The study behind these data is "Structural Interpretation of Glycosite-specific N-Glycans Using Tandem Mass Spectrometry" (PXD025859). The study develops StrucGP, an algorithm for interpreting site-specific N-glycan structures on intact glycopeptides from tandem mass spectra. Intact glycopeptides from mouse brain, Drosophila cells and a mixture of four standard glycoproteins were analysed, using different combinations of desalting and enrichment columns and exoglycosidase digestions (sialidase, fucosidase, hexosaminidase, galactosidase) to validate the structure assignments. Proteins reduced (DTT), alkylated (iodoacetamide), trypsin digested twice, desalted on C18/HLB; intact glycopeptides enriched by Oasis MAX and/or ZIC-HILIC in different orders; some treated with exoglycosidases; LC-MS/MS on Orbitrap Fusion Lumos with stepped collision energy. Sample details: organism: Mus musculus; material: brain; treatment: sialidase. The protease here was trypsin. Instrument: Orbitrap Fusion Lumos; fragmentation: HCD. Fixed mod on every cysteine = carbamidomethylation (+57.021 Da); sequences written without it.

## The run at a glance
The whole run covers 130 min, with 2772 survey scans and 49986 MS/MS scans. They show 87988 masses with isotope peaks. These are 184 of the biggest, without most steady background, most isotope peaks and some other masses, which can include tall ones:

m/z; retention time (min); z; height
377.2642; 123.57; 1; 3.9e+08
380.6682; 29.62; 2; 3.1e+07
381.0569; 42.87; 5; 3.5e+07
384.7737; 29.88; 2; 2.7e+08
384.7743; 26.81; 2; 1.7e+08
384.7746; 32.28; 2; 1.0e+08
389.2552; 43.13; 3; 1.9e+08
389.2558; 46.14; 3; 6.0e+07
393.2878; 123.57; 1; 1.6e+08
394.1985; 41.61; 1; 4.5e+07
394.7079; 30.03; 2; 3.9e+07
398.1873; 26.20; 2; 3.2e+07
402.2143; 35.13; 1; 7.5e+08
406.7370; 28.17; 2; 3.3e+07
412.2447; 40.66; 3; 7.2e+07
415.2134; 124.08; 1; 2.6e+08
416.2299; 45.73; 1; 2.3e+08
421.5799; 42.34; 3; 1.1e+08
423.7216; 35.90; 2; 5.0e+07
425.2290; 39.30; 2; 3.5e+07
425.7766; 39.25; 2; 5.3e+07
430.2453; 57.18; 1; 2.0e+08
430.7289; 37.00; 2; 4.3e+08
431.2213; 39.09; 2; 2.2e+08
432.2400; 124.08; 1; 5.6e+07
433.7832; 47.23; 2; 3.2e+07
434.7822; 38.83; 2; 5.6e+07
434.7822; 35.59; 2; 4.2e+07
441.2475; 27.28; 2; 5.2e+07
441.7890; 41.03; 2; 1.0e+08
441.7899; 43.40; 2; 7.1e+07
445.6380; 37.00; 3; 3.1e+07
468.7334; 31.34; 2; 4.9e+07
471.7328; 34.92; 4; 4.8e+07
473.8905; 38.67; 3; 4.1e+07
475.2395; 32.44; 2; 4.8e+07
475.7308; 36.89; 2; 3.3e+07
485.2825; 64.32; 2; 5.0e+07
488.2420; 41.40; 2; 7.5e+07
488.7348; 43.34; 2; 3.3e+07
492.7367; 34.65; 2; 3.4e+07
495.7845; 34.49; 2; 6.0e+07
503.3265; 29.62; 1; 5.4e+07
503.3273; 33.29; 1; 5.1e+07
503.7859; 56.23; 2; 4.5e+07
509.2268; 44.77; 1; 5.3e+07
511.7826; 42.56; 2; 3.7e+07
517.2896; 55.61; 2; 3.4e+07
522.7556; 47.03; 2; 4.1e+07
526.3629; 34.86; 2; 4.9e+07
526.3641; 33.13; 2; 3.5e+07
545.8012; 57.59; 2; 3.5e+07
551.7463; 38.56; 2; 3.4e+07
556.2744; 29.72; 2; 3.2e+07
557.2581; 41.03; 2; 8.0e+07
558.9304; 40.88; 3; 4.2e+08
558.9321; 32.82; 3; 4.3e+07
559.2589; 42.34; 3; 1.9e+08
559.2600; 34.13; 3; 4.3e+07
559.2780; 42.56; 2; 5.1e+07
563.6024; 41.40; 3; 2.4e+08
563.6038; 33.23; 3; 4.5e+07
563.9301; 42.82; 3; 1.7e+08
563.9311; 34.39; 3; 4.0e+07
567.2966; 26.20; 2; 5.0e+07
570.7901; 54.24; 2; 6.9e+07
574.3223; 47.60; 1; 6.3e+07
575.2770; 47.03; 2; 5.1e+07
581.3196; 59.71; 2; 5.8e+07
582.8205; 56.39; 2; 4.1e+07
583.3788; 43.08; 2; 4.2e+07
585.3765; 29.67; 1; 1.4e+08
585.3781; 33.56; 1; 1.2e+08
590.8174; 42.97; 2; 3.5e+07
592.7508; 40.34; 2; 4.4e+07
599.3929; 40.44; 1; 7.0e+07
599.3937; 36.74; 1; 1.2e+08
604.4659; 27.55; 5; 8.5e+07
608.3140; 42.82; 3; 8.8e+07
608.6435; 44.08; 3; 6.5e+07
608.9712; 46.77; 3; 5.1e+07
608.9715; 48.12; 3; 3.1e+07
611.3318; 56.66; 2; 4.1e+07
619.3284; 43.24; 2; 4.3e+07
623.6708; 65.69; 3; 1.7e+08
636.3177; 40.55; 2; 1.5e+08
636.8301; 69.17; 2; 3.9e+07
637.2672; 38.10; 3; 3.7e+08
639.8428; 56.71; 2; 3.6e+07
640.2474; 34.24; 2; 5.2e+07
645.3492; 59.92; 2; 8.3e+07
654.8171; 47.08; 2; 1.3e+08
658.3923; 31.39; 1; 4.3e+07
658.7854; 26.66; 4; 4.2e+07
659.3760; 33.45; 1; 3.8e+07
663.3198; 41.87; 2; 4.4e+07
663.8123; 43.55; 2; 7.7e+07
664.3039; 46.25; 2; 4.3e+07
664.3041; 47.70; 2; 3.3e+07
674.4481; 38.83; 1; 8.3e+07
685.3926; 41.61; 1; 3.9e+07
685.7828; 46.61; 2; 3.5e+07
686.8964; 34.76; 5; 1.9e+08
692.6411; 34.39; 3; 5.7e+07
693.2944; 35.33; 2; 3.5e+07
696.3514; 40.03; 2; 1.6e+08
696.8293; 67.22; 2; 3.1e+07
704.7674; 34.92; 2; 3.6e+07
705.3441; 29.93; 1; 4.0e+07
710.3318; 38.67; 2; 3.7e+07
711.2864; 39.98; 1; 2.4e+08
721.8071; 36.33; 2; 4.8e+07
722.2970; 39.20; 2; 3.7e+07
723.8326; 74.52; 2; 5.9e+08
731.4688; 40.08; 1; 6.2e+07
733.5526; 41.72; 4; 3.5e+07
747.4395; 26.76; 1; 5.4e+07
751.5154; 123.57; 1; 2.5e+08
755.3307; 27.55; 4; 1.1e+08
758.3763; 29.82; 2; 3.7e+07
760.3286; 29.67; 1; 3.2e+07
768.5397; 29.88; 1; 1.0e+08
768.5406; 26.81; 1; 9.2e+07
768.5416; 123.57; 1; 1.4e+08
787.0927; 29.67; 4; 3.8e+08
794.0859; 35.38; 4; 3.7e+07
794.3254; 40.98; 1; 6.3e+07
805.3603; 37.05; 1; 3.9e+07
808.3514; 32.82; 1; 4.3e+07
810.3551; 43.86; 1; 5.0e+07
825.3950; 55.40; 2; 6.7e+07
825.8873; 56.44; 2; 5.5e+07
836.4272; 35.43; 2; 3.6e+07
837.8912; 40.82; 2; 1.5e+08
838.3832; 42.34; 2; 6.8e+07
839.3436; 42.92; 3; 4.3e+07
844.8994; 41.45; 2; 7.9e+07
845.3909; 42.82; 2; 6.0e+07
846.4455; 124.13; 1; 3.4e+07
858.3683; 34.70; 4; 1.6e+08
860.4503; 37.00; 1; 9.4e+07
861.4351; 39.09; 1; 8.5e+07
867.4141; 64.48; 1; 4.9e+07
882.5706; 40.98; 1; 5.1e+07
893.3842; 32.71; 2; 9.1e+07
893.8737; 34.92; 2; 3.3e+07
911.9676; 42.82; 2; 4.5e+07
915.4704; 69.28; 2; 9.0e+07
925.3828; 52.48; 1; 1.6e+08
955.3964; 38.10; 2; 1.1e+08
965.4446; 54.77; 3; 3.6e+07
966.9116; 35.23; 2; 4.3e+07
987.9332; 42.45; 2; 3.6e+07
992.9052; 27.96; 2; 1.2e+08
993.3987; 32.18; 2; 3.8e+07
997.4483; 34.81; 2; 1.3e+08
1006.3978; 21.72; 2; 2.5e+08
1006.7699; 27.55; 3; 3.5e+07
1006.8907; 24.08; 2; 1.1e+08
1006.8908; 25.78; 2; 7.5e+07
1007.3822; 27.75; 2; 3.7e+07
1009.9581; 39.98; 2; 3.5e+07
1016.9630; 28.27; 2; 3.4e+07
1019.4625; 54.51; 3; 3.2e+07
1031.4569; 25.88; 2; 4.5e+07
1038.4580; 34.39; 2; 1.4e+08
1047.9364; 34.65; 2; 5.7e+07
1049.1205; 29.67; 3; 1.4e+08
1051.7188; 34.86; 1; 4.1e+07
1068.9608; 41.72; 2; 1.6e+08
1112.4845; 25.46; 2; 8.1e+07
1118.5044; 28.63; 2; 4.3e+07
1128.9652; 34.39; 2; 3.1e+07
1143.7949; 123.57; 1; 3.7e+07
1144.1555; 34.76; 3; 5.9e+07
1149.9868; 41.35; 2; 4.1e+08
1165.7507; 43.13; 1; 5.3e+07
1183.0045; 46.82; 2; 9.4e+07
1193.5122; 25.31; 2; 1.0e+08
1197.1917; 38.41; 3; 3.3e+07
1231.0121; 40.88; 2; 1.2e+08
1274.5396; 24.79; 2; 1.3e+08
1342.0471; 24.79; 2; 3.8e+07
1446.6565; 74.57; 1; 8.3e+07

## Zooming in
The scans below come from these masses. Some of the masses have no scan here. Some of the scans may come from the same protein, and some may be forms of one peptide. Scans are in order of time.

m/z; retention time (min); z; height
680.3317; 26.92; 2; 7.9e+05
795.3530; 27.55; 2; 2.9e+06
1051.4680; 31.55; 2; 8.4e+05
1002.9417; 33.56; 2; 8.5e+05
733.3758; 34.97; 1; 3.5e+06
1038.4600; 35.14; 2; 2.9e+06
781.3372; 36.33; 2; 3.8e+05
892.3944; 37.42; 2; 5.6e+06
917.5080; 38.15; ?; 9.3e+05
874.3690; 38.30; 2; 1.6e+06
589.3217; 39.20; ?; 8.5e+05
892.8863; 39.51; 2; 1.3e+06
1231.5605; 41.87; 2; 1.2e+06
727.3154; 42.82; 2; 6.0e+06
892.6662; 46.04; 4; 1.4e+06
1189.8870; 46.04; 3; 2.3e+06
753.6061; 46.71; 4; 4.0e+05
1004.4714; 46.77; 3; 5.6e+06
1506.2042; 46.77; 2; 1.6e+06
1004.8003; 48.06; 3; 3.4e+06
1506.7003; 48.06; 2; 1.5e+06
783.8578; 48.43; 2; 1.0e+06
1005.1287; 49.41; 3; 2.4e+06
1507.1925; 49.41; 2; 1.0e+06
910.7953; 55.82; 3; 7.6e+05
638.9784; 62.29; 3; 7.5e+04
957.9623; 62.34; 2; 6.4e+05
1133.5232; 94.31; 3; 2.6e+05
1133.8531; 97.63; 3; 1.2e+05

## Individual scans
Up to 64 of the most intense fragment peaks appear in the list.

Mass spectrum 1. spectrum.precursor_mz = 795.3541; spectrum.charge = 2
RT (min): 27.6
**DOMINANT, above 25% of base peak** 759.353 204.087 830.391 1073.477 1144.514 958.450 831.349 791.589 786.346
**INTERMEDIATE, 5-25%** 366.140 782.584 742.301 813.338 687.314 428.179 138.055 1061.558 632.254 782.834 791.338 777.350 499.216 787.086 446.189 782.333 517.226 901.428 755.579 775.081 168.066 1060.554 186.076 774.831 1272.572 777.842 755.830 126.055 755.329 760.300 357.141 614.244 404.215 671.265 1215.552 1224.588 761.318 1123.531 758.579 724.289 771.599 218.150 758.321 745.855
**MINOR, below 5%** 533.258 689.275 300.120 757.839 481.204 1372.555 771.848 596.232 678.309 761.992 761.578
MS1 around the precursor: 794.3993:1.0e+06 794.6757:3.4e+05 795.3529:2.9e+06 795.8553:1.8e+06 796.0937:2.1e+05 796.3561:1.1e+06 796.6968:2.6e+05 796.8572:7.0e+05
Peak annotations:
ion	m/z
y(2)	218.150
y(4)	404.215
y(5)	533.258
y(7)	759.353
y(8)	830.391
y(9)	901.428
y(10)	958.450
y(11)	1073.477
y(12)	1144.514
y(13)	1215.552
y(14)	1272.572
y(15)^2+	687.314
b(5)	446.189
b(6)	517.226
b(7)	632.254
b(8)	689.275
b(10)	831.349
b(15)	1372.555
y(15)-H2O^2+	678.309
b(3)-H2O	300.120
b(4)-H2O	357.141
b(5)-H2O	428.179
b(6)-H2O	499.216
b(7)-H2O	614.244
b(8)-H2O	671.265
b(9)-H2O	742.301
b(10)-H2O	813.338
precursor-H2O^2+	786.346
Leading candidate: ESTGAADGAAPEEGEAK
Estimated probability: 99%

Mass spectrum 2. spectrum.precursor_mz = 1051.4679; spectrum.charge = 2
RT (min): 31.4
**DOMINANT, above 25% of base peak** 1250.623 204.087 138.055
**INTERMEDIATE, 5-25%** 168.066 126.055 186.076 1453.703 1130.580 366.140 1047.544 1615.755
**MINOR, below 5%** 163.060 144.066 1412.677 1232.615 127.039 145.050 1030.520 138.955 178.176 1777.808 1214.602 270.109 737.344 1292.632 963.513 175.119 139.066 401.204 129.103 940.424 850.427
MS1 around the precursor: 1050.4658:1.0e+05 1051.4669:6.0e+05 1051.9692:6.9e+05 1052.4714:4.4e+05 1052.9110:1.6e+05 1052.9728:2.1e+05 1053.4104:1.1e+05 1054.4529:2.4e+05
Peak annotations:
ion	m/z
y(1)	175.119
b(4)	401.204
b(3)-H2O	270.109
ox HexNAc fragment	138.055
ox HexNAc fragment	144.066
ox HexNAc-2H2O	168.066
ox HexNAc-H2O	186.076
ox HexNAc	204.087
ox HexHexNAc	366.140
Y0	1047.544
Y1	1250.623
Y2	1453.703
Y3	1615.755
Y4	1777.808
Leading candidate: GTEILGNSTR with an N-glycan of about 1054 Da, composition not settled
Estimated probability: 90%

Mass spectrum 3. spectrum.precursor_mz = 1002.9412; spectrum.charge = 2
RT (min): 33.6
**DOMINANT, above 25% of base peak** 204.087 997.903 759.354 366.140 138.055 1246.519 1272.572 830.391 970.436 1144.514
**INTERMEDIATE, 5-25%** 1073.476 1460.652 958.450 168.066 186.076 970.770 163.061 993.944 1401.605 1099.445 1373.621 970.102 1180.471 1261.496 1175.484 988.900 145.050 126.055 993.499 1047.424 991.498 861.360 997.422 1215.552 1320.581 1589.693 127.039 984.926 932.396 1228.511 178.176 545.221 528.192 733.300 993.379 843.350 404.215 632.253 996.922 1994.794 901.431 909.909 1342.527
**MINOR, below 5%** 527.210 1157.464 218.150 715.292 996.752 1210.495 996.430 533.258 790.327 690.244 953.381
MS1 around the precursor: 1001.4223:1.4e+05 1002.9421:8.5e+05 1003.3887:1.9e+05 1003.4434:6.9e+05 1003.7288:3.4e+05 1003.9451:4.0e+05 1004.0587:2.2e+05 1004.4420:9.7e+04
Relative to scan 1, the neutral mass is about 415.17 Da heavier. The peaks in common include that scan's y(7), y(8), y(9), y(10), y(11), y(12), y(13) and y(14). Moved by the same mass: that scan's b(5) to 861.360 (b(10) here), b(6) to 932.396 (b(11) here), b(7) to 1047.424 (b(12) here), b(10) to 1246.519 (b(15) here).
Peak annotations:
ion	m/z
y(2)	218.150
y(4)	404.215
y(5)	533.258
y(7)	759.354
y(8)	830.391
y(9)	901.431
y(10)	958.450
y(11)	1073.476
y(12)	1144.514
y(13)	1215.552
y(14)	1272.572
y(15)	1373.621
y(16)	1460.652
y(17)	1589.693
y(20)^2+	909.909
b(6)	545.221
b(7)	632.253
b(8)	733.300
b(9)	790.327
b(10)	861.360
b(11)	932.396
b(12)	1047.424
b(14)	1175.484
b(15)	1246.519
b(6)-H2O	527.210
b(8)-H2O	715.292
b(10)-H2O	843.350
b(14)-H2O	1157.464
b(15)-H2O	1228.511
Leading candidate: GEASAESTGAADGAAPEEGEAK
Estimated probability: 99%

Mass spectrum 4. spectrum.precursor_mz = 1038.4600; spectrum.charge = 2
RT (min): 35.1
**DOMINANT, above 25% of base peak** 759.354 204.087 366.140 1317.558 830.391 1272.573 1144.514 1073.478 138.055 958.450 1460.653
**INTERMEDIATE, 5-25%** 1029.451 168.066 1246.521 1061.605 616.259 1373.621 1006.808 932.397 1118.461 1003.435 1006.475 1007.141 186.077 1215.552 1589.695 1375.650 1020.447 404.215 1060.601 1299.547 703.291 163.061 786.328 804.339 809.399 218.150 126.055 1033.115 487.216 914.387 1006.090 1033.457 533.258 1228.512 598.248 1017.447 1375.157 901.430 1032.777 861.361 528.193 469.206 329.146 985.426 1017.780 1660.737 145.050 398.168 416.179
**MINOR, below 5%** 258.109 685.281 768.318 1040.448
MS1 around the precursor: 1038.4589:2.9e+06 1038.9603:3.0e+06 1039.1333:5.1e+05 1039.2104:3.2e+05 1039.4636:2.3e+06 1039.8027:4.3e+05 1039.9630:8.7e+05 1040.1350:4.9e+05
Relative to scan 3, this peptide measures about 71.04 Da heavier. Recurring here: scan 3's y(10), y(11), y(12), y(13), y(14), y(15), y(16) and y(17). Shifted by that mass: scan 3's b(6) to 616.259 (b(7) here), b(7) to 703.291 (b(8) here), b(8) to 804.339 (b(9) here), b(9) to 861.361 (b(10) here), b(10) to 932.397 (b(11) here).
Peak annotations:
ion	m/z
y(2)	218.150
y(4)	404.215
y(5)	533.258
y(7)	759.354
y(8)	830.391
y(9)	901.430
y(10)	958.450
y(11)	1073.478
y(12)	1144.514
y(13)	1215.552
y(14)	1272.573
y(15)	1373.621
y(16)	1460.653
y(17)	1589.695
y(18)	1660.737
b(3)	258.109
b(4)	329.146
b(5)	416.179
b(6)	487.216
b(7)	616.259
b(8)	703.291
b(9)	804.339
b(10)	861.361
b(11)	932.397
b(12)	1003.435
b(13)	1118.461
b(15)	1246.521
b(16)	1317.558
b(5)-H2O	398.168
b(6)-H2O	469.206
b(7)-H2O	598.248
b(8)-H2O	685.281
b(9)-H2O	786.328
b(11)-H2O	914.387
b(12)-H2O	985.426
b(15)-H2O	1228.512
b(16)-H2O	1299.547
precursor-H2O^2+	1029.451
Leading candidate: AGEASAESTGAADGAAPEEGEAK
Estimated probability: 99%

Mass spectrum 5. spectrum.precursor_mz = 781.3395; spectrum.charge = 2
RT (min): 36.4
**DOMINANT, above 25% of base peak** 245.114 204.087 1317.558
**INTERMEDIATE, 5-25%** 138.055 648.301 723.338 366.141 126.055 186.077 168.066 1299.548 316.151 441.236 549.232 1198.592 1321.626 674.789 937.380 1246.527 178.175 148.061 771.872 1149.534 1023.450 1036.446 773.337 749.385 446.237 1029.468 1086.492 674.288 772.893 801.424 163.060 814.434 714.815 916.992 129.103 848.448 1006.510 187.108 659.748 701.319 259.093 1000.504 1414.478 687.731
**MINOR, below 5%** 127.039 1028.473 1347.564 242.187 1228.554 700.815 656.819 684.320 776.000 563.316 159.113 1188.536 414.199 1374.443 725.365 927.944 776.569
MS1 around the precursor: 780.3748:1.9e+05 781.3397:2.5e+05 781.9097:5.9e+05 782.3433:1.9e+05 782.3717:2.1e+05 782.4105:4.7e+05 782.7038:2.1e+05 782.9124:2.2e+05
Compared with scan 4, the neutral mass is about 514.24 Da lighter. Recurring here: that scan's b(15) and b(16). Shifted by that mass: scan 4's y(7) to 245.114 (y(2) here), y(8) to 316.151 (y(3) here).
Peak annotations:
ion	m/z
y(1)	148.061
y(2)	245.114
y(3)	316.151
b(15)	1246.527
b(16)	1317.558
b(16)-H2O	1299.548
Leading candidate: AGEASAESTGAADGAAPE
Estimated probability: 60%

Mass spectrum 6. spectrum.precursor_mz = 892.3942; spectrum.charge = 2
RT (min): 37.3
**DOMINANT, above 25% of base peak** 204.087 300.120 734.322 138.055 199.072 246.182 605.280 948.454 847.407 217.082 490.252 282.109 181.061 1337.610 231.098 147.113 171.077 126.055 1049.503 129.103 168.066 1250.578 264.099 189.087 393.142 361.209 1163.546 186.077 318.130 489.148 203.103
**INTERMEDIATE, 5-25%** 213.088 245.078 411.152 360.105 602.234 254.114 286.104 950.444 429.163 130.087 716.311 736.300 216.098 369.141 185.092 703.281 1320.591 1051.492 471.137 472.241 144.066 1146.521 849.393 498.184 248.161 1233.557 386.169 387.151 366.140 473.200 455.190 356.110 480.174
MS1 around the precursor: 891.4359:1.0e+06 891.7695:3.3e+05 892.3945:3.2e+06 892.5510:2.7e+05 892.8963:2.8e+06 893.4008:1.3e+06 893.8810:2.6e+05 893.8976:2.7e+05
Peak annotations:
ion	m/z
y(1)	147.113
y(2)	246.182
y(3)	361.209
y(4)	490.252
y(5)	605.280
y(6)	734.322
y(7)	847.407
y(8)	948.454
y(9)	1049.503
y(10)	1163.546
y(11)	1250.578
y(12)	1337.610
b(2)	217.082
b(3)	318.130
y(1)-H2O	129.103
y(1)-NH3	130.087
y(4)-H2O	472.241
y(6)-H2O	716.311
y(10)-NH3	1146.521
y(11)-NH3	1233.557
y(12)-NH3	1320.591
b(2)-H2O	199.072
b(3)-H2O	300.120
b(4)-H2O	429.163
a(2)	189.087
TT-H2O internal	185.092
TT internal	203.103
TE-H2O internal	213.088
NT internal	216.098
TE internal	231.098
ED internal	245.078
DED internal	360.105
EDED internal	489.148
Leading candidate: ESTESSNTTIEDEDVK
Estimated probability: 99%

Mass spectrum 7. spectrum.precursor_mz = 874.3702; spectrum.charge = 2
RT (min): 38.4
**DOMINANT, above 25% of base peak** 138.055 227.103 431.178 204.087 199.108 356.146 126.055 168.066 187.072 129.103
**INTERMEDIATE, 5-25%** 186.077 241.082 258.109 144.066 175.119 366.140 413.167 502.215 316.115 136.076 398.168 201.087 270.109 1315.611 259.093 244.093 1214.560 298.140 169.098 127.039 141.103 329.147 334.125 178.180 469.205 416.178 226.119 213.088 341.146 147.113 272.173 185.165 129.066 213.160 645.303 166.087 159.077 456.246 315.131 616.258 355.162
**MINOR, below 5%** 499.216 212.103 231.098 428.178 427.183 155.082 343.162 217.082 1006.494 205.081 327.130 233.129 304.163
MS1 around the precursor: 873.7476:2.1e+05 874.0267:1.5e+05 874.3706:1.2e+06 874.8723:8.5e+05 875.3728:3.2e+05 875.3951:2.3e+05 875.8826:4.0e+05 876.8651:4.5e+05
Relative to scan 4, the neutral mass is about 328.18 Da lighter. Shared peaks include scan 4's b(3), b(4), b(5) and b(7). Shifted by that mass: that scan's y(5) to 205.081 (y(2) here), y(7) to 431.178 (y(4) here), y(8) to 502.215 (y(5) here).
Peak annotations:
ion	m/z
y(2)	205.081
y(3)	334.125
y(4)	431.178
y(5)	502.215
b(2)	129.066
b(3)	258.109
b(4)	329.147
b(5)	416.178
b(7)	616.258
y(2)-H2O	187.072
y(3)-H2O	316.115
y(4)-H2O	413.167
b(5)-H2O	398.168
b(6)-H2O	469.205
ADG internal	244.093
APE internal	298.140
GAAD internal	315.131
PEE internal	356.146
APEE internal	427.183
Leading candidate: AGEASAESTGAADGAAPEEG
Estimated probability: 90%

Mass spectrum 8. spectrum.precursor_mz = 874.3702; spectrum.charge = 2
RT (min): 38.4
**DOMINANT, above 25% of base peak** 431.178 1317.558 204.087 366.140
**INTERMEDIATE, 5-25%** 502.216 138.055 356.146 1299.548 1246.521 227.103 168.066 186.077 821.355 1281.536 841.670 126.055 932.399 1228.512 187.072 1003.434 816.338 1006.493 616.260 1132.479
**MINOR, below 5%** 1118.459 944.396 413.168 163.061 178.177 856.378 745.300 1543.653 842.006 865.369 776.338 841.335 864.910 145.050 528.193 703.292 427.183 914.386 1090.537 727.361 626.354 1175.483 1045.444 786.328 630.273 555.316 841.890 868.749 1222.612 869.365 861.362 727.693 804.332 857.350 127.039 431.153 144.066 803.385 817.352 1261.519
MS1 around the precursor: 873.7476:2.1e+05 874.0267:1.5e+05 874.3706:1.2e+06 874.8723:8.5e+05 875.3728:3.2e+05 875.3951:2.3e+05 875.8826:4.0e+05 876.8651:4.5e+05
The same precursor as scan 7 and at about the same time. Shared peaks include that scan's b(7), y(4) and y(5).
Peak annotations:
ion	m/z
y(4)	431.178
y(5)	502.216
y(7)	630.273
y(8)	745.300
y(9)	816.338
y(11)	944.396
y(12)	1045.444
y(13)	1132.479
y(14)	1261.519
b(7)	616.260
b(8)	703.292
b(9)	804.332
b(10)	861.362
b(11)	932.399
b(12)	1003.434
b(13)	1118.459
b(14)	1175.483
b(15)	1246.521
b(16)	1317.558
b(18)	1543.653
y(2)-H2O	187.072
y(4)-H2O	413.168
y(10)-H2O	869.365
b(9)-H2O	786.328
b(11)-H2O	914.386
b(15)-H2O	1228.512
b(16)-H2O	1299.548
a(9)	776.338
precursor-H2O^2+	865.369
PE internal	227.103
PEE internal	356.146
APEE internal	427.183
Leading candidate: AGEASAESTGAADGAAPEEG
Estimated probability: 99%

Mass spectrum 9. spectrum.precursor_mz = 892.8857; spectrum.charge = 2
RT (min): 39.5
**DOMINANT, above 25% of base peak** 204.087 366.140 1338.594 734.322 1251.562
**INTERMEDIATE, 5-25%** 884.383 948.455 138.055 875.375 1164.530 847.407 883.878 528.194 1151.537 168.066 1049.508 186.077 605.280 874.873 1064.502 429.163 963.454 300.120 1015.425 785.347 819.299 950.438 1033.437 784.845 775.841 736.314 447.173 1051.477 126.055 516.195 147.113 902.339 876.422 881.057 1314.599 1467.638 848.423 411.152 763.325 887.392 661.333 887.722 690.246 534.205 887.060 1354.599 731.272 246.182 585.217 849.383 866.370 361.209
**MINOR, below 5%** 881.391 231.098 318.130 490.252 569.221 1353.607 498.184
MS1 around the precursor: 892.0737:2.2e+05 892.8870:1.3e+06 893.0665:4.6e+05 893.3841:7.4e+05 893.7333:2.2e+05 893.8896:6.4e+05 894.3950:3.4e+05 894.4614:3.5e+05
Compared with scan 6, the neutral mass is about 0.98 Da heavier. Recurring here: scan 6's y(2), y(3), y(4), y(5), y(6), y(7), y(8) and y(9). Shifted by that mass: that scan's y(10) to 1164.530, y(11) to 1251.562, y(12) to 1338.594.
Peak annotations:
ion	m/z
y(1)	147.113
y(2)	246.182
y(3)	361.209
y(4)	490.252
y(5)	605.280
y(6)	734.322
y(7)	847.407
y(8)	948.455
y(9)	1049.508
y(10)	1164.530
y(11)	1251.562
y(12)	1338.594
y(13)	1467.638
y(14)^2+	784.845
b(3)	318.130
b(4)	447.173
b(5)	534.205
y(14)-H2O^2+	775.841
b(3)-H2O	300.120
b(4)-H2O	429.163
b(5)-H2O	516.195
b(8)-H2O	819.299
b(10)-H2O	1033.437
precursor-H2O^2+	883.878
TE internal	231.098
y(14)^2+ iso1	785.347
precursor-H2O^2+ iso1	884.383
Leading candidate: ESTESSN(+0.98)TTIEDEDVK
Estimated probability: 99%

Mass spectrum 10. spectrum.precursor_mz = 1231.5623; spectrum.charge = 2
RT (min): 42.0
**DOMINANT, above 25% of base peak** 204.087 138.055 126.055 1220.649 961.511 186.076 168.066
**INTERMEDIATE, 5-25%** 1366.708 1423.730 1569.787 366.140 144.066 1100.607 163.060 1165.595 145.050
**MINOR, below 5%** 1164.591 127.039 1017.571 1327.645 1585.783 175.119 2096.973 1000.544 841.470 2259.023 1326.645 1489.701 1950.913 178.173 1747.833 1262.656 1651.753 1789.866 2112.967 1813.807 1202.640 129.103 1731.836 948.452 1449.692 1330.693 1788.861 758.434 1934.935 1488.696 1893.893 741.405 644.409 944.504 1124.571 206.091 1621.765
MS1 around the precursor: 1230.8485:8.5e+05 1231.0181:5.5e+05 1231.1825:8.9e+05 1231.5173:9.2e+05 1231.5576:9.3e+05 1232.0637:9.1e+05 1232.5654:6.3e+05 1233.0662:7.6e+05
Peak annotations:
ion	m/z
y(1)	175.119
y(6)	644.409
ox HexNAc fragment	138.055
ox HexNAc fragment	144.066
ox HexNAc-2H2O	168.066
ox HexNAc-H2O	186.076
ox HexNAc	204.087
ox HexHexNAc	366.140
Y0	1017.571
Y1	1220.649
Y1+Fuc	1366.708
Y2	1423.730
Y2+Fuc	1569.787
Y3	1585.783
Y4	1747.833
Leading candidate: AN(+1444.53)STGILSVR
Estimated probability: 90%

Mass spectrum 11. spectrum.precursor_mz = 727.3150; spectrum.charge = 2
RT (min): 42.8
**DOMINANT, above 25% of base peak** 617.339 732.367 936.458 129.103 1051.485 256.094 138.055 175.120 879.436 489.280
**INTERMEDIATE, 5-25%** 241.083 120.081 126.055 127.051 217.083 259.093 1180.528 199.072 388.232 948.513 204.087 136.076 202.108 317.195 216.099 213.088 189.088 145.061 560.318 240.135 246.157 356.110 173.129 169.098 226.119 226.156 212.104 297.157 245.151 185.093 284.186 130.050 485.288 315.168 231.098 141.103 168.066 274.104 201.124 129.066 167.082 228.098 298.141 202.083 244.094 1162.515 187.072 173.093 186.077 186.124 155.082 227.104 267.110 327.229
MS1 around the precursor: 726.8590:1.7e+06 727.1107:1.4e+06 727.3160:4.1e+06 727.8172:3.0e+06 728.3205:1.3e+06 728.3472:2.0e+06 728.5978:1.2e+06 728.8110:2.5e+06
Peak annotations:
ion	m/z
y(1)	175.120
y(2)	246.157
y(3)	317.195
y(4)	388.232
y(5)	489.280
y(6)	560.318
y(7)	617.339
y(8)	732.367
y(9)	879.436
y(10)	936.458
y(11)	1051.485
y(12)	1180.528
b(2)	145.061
b(3)	274.104
y(12)-H2O	1162.515
b(2)-H2O	127.051
b(3)-H2O	256.094
GA internal	129.066
AT-H2O internal	155.082
AT internal	173.093
SE-CO internal	189.088
SE-H2O internal	199.072
SE internal	217.083
EE-CO internal	231.098
EE-H2O internal	241.083
DGA internal	244.094
EE internal	259.093
ATAA internal	315.168
imm F	120.081
Leading candidate: GSEEDGFDGATAAAR
Estimated probability: 99%

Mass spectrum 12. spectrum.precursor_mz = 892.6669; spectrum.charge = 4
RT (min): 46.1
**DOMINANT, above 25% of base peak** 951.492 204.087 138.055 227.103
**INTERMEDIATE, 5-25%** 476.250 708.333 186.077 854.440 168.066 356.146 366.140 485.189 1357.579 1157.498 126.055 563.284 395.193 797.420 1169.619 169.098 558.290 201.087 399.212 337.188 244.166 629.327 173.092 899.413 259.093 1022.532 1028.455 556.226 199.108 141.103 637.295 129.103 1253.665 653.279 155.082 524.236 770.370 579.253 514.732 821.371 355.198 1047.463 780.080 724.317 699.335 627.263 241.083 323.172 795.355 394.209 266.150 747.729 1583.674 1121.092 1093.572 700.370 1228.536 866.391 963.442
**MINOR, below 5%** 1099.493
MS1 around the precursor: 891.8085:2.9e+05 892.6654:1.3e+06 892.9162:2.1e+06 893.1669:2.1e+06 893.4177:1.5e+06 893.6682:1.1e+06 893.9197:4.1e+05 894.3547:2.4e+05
Peak annotations:
ion	m/z
y(2)	244.166
y(6)	558.290
y(7)	629.327
y(8)	700.370
y(9)	797.420
y(9)^2+	399.212
y(10)	854.440
y(11)	951.492
y(11)^2+	476.250
y(12)	1022.532
y(13)	1093.572
b(2)	201.087
b(9)	899.413
b(11)	1099.493
b(12)	1228.536
b(13)	1357.579
b(15)	1583.674
y(1)-H2O	129.103
a(2)	173.092
PAP internal	266.150
APGP internal	323.172
PAPA internal	337.188
PEK internal	355.198
EPE internal	356.146
PGPAA internal	394.209
PEPA internal	395.193
EEQ(+0.98)P internal	485.189
PEPAPA internal	563.284
Leading candidate: AEPEKSEGAAEEQ(+0.98)PEPAPAPEQEAAAPGPAAGGEAPK as its M+1 isotope
Estimated probability: 50%
Competing matches: AEPEKSEGAAEEQ(+0.98)PEPAPAPEQ(+0.98)EAAAPGPAAGGEAPK (confidence 40%)

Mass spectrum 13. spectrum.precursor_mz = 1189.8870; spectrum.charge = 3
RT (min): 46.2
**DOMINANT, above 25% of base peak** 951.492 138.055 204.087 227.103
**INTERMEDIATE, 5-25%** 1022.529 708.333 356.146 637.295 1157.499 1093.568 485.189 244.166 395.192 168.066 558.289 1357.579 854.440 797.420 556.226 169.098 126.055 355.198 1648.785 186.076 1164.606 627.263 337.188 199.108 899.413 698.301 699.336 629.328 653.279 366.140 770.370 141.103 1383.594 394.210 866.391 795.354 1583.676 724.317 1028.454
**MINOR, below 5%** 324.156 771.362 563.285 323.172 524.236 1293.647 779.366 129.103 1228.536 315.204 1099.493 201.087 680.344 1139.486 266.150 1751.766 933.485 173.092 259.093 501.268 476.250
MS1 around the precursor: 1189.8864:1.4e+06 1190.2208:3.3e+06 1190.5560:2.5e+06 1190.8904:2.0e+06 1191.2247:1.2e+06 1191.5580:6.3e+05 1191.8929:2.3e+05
Peak annotations:
ion	m/z
y(2)	244.166
y(3)	315.204
y(5)	501.268
y(6)	558.289
y(7)	629.328
y(9)	797.420
y(10)	854.440
y(11)	951.492
y(11)^2+	476.250
y(12)	1022.529
y(13)	1093.568
y(14)	1164.606
y(15)	1293.647
y(18)	1648.785
b(2)	201.087
b(9)	899.413
b(11)	1099.493
b(12)	1228.536
b(13)	1357.579
b(15)	1583.676
b(17)	1751.766
y(1)-H2O	129.103
y(11)-H2O	933.485
a(2)	173.092
PA-CO internal	141.103
PA internal	169.098
EP-CO internal	199.108
EP internal	227.103
EE internal	259.093
PAP internal	266.150
APGP internal	323.172
PEP internal	324.156
PAPA internal	337.188
PEK internal	355.198
EPE internal	356.146
PGPAA internal	394.210
PEPA internal	395.192
EEQ(+0.98)P internal	485.189
PAPEQ(+0.98) internal	524.236
PEQ(+0.98)EA internal	556.226
PEPAPA internal	563.285
PEQ(+0.98)EAA internal	627.263
PAPEQ(+0.98)E internal	653.279
Leading candidate: AEPEKSEGAAEEQ(+0.98)PEPAPAPEQ(+0.98)EAAAPGPAAGGEAPK
Estimated probability: 90%
Competing matches: AEPEKSEGAAEEQ(+0.98)PEPAPAPEQEAAAPGPAAGGEAPK as its M+1 isotope (confidence 10%)

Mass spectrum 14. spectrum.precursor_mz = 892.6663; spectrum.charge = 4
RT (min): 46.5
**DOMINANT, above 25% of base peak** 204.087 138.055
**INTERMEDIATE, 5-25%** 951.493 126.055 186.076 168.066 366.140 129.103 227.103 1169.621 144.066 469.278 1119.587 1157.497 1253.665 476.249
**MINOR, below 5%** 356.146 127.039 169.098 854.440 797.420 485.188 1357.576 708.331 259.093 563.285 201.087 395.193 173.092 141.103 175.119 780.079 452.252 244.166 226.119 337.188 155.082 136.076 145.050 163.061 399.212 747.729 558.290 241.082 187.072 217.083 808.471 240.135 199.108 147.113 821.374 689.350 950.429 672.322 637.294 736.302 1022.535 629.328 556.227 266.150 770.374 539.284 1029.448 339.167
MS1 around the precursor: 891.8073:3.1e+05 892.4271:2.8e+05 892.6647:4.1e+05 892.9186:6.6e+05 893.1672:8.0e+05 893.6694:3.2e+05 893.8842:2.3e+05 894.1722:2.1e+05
Peak annotations:
ion	m/z
y(1)	147.113
y(2)	244.166
y(6)	558.290
y(7)	629.328
y(9)	797.420
y(9)^2+	399.212
y(10)	854.440
y(11)	951.493
y(11)^2+	476.249
y(12)	1022.535
b(2)	201.087
b(13)	1357.576
y(1)-H2O	129.103
a(2)	173.092
Leading candidate: AEPEKSEGAAEEQ(+0.98)PEPAPAPEQ(+0.98)EAAAPGPAAGGEAPK
Estimated probability: 45%
Competing matches: AEPEKSEGAAEEQ(+0.98)PEPAPAPEQEAAAPGPAAGGEAPK as its M+1 isotope (confidence 35%)

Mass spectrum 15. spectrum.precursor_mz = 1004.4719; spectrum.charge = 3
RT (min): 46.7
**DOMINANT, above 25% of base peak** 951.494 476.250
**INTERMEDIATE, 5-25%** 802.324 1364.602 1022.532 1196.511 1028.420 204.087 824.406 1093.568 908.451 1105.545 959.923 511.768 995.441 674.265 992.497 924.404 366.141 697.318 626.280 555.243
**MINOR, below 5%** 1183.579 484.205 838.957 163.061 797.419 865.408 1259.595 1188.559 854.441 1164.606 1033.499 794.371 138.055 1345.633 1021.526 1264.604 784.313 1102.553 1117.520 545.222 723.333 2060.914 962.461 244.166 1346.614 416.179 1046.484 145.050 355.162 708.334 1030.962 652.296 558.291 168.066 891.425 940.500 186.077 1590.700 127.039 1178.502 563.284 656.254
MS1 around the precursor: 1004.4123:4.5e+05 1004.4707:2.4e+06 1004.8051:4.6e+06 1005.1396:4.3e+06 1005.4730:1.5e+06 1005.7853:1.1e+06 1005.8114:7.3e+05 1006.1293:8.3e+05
Relative to scan 13, this peptide measures about 556.25 Da lighter. The peaks in common include scan 13's y(6), y(9), y(10), y(11), y(11)^2+, y(12), y(13) and y(14).
Peak annotations:
ion	m/z
y(2)	244.166
y(6)	558.291
y(9)	797.419
y(10)	854.441
y(11)	951.494
y(11)^2+	476.250
y(12)	1022.532
y(12)^2+	511.768
y(13)	1093.568
y(14)	1164.606
y(18)^2+	824.406
y(20)^2+	908.451
y(22)^2+	992.497
y(24)^2+	1105.545
b(5)	416.179
b(6)	545.222
b(7)	674.265
b(8)	802.324
b(10)	1028.420
b(12)	1196.511
b(14)	1364.602
b(16)	1590.700
b(21)	2060.914
b(7)-H2O	656.254
b(8)-H2O	784.313
b(12)-H2O	1178.502
EQP internal	355.162
EEQP internal	484.205
PEQEA internal	555.243
PEPAPA internal	563.284
PEQEAA internal	626.280
PAPEQE internal	652.296
Leading candidate: SEGAAEEQPEPAPAPEQEAAAPGPAAGGEAPK
Estimated probability: 99%

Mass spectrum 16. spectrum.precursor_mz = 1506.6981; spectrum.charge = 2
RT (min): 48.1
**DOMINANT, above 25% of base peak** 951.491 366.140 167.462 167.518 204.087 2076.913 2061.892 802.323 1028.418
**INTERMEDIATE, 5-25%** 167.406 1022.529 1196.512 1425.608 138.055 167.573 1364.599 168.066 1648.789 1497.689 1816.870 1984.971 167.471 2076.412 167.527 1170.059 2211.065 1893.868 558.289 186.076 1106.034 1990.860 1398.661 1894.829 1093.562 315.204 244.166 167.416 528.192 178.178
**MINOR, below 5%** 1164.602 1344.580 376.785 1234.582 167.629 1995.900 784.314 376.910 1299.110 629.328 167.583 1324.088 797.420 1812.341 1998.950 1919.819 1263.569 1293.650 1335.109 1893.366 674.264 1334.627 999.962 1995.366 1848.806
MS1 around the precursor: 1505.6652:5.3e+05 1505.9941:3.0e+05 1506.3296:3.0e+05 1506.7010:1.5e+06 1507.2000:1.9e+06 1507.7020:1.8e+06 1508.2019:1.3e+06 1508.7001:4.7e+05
Relative to scan 15, the neutral mass is about 0.99 Da heavier. The peaks in common include scan 15's b(14), y(2), y(6), y(9), y(11), y(12), y(13) and y(14). Shifted by that mass, divided by the ion's charge: that scan's b(21) to 2061.892, y(24)^2+ to 1106.034.
Peak annotations:
ion	m/z
y(2)	244.166
y(3)	315.204
y(6)	558.289
y(7)	629.328
y(9)	797.420
y(11)	951.491
y(12)	1022.529
y(13)	1093.562
y(14)	1164.602
y(15)	1293.650
y(18)	1648.789
y(20)	1816.870
y(22)	1984.971
y(24)	2211.065
y(24)^2+	1106.034
y(25)^2+	1170.059
y(26)^2+	1234.582
y(27)^2+	1299.110
y(28)^2+	1334.627
y(30)^2+	1398.661
b(7)	674.264
b(8)	802.323
b(10)	1028.418
b(12)	1196.512
b(14)	1364.599
b(19)	1919.819
b(20)	1990.860
b(21)	2061.892
b(8)-H2O	784.314
precursor-H2O^2+	1497.689
Leading candidate: SEGAAEEQPEPAPAPEQ(+0.98)EAAAPGPAAGGEAPK
Estimated probability: 95%

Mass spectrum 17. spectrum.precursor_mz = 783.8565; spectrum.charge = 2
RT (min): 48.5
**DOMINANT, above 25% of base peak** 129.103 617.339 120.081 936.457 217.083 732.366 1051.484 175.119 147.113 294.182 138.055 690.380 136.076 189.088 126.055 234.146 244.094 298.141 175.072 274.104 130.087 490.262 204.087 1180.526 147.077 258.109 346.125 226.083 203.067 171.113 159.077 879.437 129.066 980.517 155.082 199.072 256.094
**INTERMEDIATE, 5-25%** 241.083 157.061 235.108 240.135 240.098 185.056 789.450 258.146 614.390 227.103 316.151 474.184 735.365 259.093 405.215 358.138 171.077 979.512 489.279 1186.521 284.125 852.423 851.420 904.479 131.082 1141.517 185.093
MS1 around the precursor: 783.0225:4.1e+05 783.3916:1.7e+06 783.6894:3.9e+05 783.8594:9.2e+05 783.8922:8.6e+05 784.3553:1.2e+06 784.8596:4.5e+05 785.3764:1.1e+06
Relative to scan 11, this peptide measures about 113.08 Da heavier. Shared peaks include that scan's y(1), y(5), y(7), y(8), y(9), y(10), y(11) and y(12). Moved by the same mass: that scan's b(2) to 258.146 (b(3) here).
Peak annotations:
ion	m/z
y(1)	175.119
y(5)	489.279
y(7)	617.339
y(8)	732.366
y(9)	879.437
y(10)	936.457
y(11)	1051.484
y(12)	1180.526
b(2)	171.113
b(3)	258.146
b(3)-H2O	240.135
DGA internal	244.094
GSE-H2O internal	256.094
GSE internal	274.104
SEE internal	346.125
imm F	120.081
Leading candidate: LGSEEDGFDGATAAAR
Estimated probability: 99%

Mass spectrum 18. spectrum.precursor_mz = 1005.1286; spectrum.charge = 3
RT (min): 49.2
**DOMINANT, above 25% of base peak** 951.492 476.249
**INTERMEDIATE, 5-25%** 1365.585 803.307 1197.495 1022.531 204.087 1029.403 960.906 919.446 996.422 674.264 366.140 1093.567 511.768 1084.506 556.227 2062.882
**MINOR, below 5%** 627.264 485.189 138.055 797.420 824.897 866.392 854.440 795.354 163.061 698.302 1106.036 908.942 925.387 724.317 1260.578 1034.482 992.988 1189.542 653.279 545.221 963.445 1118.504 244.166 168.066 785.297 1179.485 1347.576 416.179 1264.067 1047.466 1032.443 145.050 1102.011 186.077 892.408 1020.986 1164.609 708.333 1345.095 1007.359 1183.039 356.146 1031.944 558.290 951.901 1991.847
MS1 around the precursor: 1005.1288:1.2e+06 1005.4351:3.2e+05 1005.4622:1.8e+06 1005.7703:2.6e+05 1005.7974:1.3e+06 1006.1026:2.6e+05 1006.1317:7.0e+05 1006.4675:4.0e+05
Compared with scan 16, the neutral mass is about 0.98 Da heavier. Recurring here: that scan's y(2), y(6), y(9), y(11), y(12), y(13), y(14) and y(24)^2+. Shifted by that mass: that scan's b(8) to 803.307, b(10) to 1029.403, b(12) to 1197.495, b(14) to 1365.585, b(20) to 1991.847.
Peak annotations:
ion	m/z
y(2)	244.166
y(6)	558.290
y(9)	797.420
y(10)	854.440
y(11)	951.492
y(11)^2+	476.249
y(12)	1022.531
y(12)^2+	511.768
y(13)	1093.567
y(14)	1164.609
y(18)^2+	824.897
y(20)^2+	908.942
y(22)^2+	992.988
y(24)^2+	1106.036
b(5)	416.179
b(6)	545.221
b(7)	674.264
b(8)	803.307
b(10)	1029.403
b(12)	1197.495
b(14)	1365.585
b(20)	1991.847
b(21)	2062.882
b(8)-H2O	785.297
b(12)-H2O	1179.485
b(14)-H2O	1347.576
EQ(+0.98)P internal	356.146
EEQ(+0.98)P internal	485.189
PEQ(+0.98)EA internal	556.227
PEQ(+0.98)EAA internal	627.264
PAPEQ(+0.98)E internal	653.279
Leading candidate: SEGAAEEQ(+0.98)PEPAPAPEQ(+0.98)EAAAPGPAAGGEAPK
Estimated probability: 90%

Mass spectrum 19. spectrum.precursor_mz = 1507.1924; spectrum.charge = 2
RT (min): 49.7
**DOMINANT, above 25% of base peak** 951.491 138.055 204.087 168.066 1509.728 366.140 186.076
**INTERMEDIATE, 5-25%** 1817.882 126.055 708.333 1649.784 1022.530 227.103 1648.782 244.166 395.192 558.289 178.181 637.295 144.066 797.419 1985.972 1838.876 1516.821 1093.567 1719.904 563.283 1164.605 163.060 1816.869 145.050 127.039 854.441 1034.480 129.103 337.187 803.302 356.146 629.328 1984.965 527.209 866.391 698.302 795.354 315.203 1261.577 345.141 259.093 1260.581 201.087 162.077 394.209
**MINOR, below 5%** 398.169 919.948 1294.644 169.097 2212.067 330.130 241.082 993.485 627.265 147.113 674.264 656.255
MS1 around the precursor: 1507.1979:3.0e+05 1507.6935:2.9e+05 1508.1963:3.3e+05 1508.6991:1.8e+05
Same neutral mass as scan 18, at another charge and at about the same time. The peaks in common include that scan's y(2), y(6), y(9), y(10), y(11), y(12), y(13) and y(14).
Peak annotations:
ion	m/z
y(1)	147.113
y(2)	244.166
y(3)	315.203
y(6)	558.289
y(7)	629.328
y(9)	797.419
y(10)	854.441
y(11)	951.491
y(12)	1022.530
y(13)	1093.567
y(14)	1164.605
y(18)	1648.782
y(20)	1816.869
y(22)	1984.965
b(4)	345.141
b(7)	674.264
b(8)	803.302
y(1)-H2O	129.103
b(5)-H2O	398.169
b(6)-H2O	527.209
b(7)-H2O	656.255
AEE internal	330.130
PAPA internal	337.187
EQ(+0.98)P internal	356.146
PGPAA internal	394.209
PEPA internal	395.192
PEPAPA internal	563.283
PEQ(+0.98)EAA internal	627.265
y(18) iso1	1649.784
y(22) iso1	1985.972
Leading candidate: SEGAAEEQ(+0.98)PEPAPAPEQ(+0.98)EAAAPGPAAGGEAPK
Estimated probability: 75%
Competing matches: SEGAAEEQPEPAPAPEQ(+0.98)EAAAPGPAAGGEAPK as its M+1 isotope (confidence 15%)

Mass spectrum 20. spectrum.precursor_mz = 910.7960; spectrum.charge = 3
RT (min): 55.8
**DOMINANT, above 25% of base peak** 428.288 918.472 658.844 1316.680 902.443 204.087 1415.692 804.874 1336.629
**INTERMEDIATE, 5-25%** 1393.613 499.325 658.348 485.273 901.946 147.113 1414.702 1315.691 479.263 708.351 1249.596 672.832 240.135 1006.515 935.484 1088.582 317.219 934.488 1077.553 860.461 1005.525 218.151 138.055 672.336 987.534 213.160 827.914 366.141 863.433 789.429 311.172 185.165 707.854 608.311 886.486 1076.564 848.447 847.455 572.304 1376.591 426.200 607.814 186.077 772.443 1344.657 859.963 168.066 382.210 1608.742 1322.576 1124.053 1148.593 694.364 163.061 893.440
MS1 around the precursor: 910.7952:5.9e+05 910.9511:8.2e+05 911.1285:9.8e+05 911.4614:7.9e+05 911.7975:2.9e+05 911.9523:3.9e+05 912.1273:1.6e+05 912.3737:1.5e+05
Peak annotations:
ion	m/z
y(1)	147.113
y(3)	317.219
y(8)	847.455
y(9)	934.488
y(10)	1005.525
y(11)	1076.564
y(14)	1315.691
y(14)^2+	658.348
b(3)	240.135
b(6)	479.263
b(10)	789.429
b(11)	918.472
b(15)	1344.657
b(16)	1415.692
APAA internal	311.172
PAAAA internal	382.210
y(9) iso1	935.484
Leading candidate: APAPAAPAAAEPQ(+0.98)AEAPAAAASSEQSVAVK
Estimated probability: 20%
Competing matches: APAPAAPAAAEPQAEAPAAAASSEQ(+0.98)SVAVK (confidence 10%)

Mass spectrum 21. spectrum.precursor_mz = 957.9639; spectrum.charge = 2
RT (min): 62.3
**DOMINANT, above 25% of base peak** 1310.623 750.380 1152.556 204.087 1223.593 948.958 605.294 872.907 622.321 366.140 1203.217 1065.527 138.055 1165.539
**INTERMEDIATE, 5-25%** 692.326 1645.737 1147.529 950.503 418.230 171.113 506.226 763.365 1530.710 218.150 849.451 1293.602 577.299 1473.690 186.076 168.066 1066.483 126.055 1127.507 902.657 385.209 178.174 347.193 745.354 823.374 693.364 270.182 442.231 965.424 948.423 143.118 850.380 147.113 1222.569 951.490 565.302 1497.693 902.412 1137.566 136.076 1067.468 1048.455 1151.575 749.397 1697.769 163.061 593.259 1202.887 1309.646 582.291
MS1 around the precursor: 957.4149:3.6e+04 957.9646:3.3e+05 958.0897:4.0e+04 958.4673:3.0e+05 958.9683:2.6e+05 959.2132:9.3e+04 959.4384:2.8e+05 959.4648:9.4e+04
Peak annotations:
ion	m/z
y(1)	147.113
y(2)	218.150
y(3)	347.193
y(4)	418.230
y(5)	565.302
y(6)	622.321
y(7)	693.364
y(8)	750.380
y(9)	849.451
y(10)	950.503
y(11)	1065.527
y(12)	1152.556
y(13)	1223.593
y(14)	1310.623
y(15)	1473.690
y(16)	1530.710
y(17)	1645.737
y(17)^2+	823.374
y(18)^2+	872.907
b(2)	171.113
b(3)	270.182
b(4)	385.209
b(5)	442.231
b(6)	605.294
b(7)	692.326
b(8)	763.365
b(10)	965.424
b(12)	1165.539
b(13)	1222.569
b(14)	1293.602
b(16)	1497.693
b(18)	1697.769
b(8)-H2O	745.354
b(11)-H2O	1048.455
b(12)-H2O	1147.529
a(2)	143.118
a(6)	577.299
precursor-H2O^2+	948.958
imm Y	136.076
Leading candidate: AVVN(+0.98)GYSASDTVGAGFAQ(+0.98)AK
Estimated probability: 99%

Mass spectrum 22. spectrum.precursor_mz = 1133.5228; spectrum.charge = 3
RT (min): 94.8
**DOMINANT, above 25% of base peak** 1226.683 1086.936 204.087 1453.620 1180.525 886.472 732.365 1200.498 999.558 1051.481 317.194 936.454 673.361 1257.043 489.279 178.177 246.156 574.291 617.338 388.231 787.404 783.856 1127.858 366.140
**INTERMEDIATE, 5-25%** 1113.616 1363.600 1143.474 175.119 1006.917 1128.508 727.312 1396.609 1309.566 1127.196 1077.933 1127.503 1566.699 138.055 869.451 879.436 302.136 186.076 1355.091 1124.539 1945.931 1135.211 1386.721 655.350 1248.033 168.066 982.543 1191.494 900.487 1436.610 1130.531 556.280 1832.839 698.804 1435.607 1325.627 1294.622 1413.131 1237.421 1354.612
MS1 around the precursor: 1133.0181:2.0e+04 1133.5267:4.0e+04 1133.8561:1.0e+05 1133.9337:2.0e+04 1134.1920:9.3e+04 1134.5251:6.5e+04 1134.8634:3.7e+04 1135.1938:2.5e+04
Against scan 17, this peptide measures about 1831.85 Da heavier. Recurring here: that scan's y(1), y(5), y(7), y(8), y(9), y(10), y(11) and y(12).
Peak annotations:
ion	m/z
y(1)	175.119
y(2)	246.156
y(3)	317.194
y(4)	388.231
y(5)	489.279
y(7)	617.338
y(8)	732.365
y(9)	879.436
y(10)	936.454
y(11)	1051.481
y(12)	1180.525
y(13)	1309.566
y(14)	1396.609
y(14)^2+	698.804
y(15)	1453.620
y(15)^2+	727.312
y(16)	1566.699
y(16)^2+	783.856
y(20)^2+	1006.917
y(21)^2+	1086.936
y(22)^2+	1143.474
y(23)^2+	1200.498
y(24)^2+	1257.043
y(26)^2+	1363.600
y(27)^2+	1413.131
b(5)	574.291
b(6)	673.361
b(7)	787.404
b(8)	886.472
b(9)	999.558
b(11)	1226.683
b(12)	1386.721
b(16)	1832.839
b(17)	1945.931
y(15)-H2O	1435.607
y(21)-H2O^2+	1077.933
y(23)-H2O^2+	1191.494
y(24)-H2O^2+	1248.033
y(26)-NH3^2+	1355.091
b(5)-H2O	556.280
b(6)-H2O	655.350
b(8)-NH3	869.451
y(15)-H2O iso1	1436.610
Leading candidate: VTEMLVNVLNICSDDELGSEEDGFDGATAAAR
Estimated probability: 99%

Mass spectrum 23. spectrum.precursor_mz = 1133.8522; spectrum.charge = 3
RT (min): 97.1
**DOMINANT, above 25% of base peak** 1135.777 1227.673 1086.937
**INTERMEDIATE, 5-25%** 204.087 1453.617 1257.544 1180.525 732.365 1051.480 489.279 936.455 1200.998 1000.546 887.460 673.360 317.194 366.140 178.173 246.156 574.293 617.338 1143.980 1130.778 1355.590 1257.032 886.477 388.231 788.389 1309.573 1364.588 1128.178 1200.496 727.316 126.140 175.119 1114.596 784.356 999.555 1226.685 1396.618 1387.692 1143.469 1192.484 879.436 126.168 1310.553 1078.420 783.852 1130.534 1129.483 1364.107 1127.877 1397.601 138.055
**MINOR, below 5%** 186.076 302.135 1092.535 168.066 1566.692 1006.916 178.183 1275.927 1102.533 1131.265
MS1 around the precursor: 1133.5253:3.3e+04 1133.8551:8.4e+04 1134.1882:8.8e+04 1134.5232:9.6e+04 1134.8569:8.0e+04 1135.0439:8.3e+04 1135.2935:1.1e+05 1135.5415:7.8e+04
Compared with scan 22, this peptide measures about 0.99 Da heavier. Recurring here: that scan's y(15)^2+, y(16), y(16)^2+, y(20)^2+, y(21)^2+, y(22)^2+, y(23)^2+ and y(24)^2+. Moved by the same mass: scan 22's b(7) to 788.389, b(8) to 887.460, b(9) to 1000.546, b(11) to 1227.673, b(12) to 1387.692.
Peak annotations:
ion	m/z
y(1)	175.119
y(2)	246.156
y(3)	317.194
y(4)	388.231
y(5)	489.279
y(7)	617.338
y(8)	732.365
y(9)	879.436
y(10)	936.455
y(11)	1051.480
y(12)	1180.525
y(13)	1309.573
y(14)	1396.618
y(15)	1453.617
y(15)^2+	727.316
y(16)	1566.692
y(16)^2+	783.852
y(20)^2+	1006.916
y(21)^2+	1086.937
y(22)^2+	1143.469
y(23)^2+	1200.496
y(24)^2+	1257.032
y(26)^2+	1364.107
b(5)	574.293
b(6)	673.360
b(7)	788.389
b(8)	887.460
b(9)	1000.546
b(10)	1114.596
b(11)	1227.673
b(12)	1387.692
y(21)-NH3^2+	1078.420
y(26)-NH3^2+	1355.590
precursor-NH3^3+	1128.178
y(16)^2+ iso1	784.356
y(22)^2+ iso1	1143.980
y(23)^2+ iso1	1200.998
y(24)^2+ iso1	1257.544
Leading candidate: VTEMLVN(+0.98)VLNICSDDELGSEEDGFDGATAAAR
Estimated probability: 95%

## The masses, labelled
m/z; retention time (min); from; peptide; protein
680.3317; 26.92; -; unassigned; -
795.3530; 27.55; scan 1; ESTGAADGAAPEEGEAK; Basp1
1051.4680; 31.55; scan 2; GTEILGNSTR with an N-glycan of about 1054 Da, composition not settled; Cntn2
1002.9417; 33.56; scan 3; GEASAESTGAADGAAPEEGEAK; Basp1
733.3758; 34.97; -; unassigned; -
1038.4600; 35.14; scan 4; AGEASAESTGAADGAAPEEGEAK; Basp1
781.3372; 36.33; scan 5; AGEASAESTGAADGAAPE (uncertain); Basp1, if the peptide is right
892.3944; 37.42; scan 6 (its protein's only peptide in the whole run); ESTESSNTTIEDEDVK; Camk2d (rests on one peptide)
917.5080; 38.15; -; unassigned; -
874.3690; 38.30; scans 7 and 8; AGEASAESTGAADGAAPEEG; Basp1
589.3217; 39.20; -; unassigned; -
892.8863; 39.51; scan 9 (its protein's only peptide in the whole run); ESTESSN(+0.98)TTIEDEDVK; Camk2d (rests on one peptide)
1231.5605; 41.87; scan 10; AN(+1444.53)STGILSVR; Cntn2
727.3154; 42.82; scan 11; GSEEDGFDGATAAAR; Ppp3ca (or a close relative)
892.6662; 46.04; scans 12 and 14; AEPEKSEGAAEEQ(+0.98)PEPAPAPEQEAAAPGPAAGGEAPK as its M+1 isotope (uncertain); Basp1
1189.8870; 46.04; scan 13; AEPEKSEGAAEEQ(+0.98)PEPAPAPEQ(+0.98)EAAAPGPAAGGEAPK; Basp1
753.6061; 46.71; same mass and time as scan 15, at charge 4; SEGAAEEQPEPAPAPEQEAAAPGPAAGGEAPK; Basp1
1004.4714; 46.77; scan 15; SEGAAEEQPEPAPAPEQEAAAPGPAAGGEAPK; Basp1
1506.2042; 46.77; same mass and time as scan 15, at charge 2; SEGAAEEQPEPAPAPEQEAAAPGPAAGGEAPK; Basp1
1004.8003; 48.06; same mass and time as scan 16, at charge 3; SEGAAEEQPEPAPAPEQ(+0.98)EAAAPGPAAGGEAPK; Basp1
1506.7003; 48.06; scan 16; SEGAAEEQPEPAPAPEQ(+0.98)EAAAPGPAAGGEAPK; Basp1
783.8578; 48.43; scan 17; LGSEEDGFDGATAAAR; Ppp3ca (or a close relative)
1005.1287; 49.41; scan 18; SEGAAEEQ(+0.98)PEPAPAPEQ(+0.98)EAAAPGPAAGGEAPK; Basp1
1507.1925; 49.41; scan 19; SEGAAEEQ(+0.98)PEPAPAPEQ(+0.98)EAAAPGPAAGGEAPK (uncertain); Basp1
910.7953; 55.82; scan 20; APAPAAPAAAEPQ(+0.98)AEAPAAAASSEQSVAVK (only a guess); Basp1, if the peptide is right
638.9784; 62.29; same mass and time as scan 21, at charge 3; AVVN(+0.98)GYSASDTVGAGFAQ(+0.98)AK; Hspa12a
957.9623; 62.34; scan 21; AVVN(+0.98)GYSASDTVGAGFAQ(+0.98)AK; Hspa12a
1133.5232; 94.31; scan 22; VTEMLVNVLNICSDDELGSEEDGFDGATAAAR; Ppp3ca
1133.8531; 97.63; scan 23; VTEMLVN(+0.98)VLNICSDDELGSEEDGFDGATAAAR; Ppp3ca

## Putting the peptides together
- Scans 1, 3, 4, 7, 8, 12, 13, 15, 16, 18 and 19: 6 peptides of Brain acid soluble protein 1 (Basp1, Q91XV3). These scans cover residues 87-146 of its 226 residues. Scans 5, 14 and 20 may belong here too.
- Scans 2 and 10: 2 peptides of Contactin-2 (Cntn2, Q61330). These scans cover residues 457-466 and 499-508 of its 1040 residues.
- Scans 11, 17, 22 and 23: 3 peptides of Protein phosphatase 3 catalytic subunit alpha (Ppp3ca, P63328). These scans cover residues 361-392 of its 521 residues. 2 of the peptides could also come from a close relative.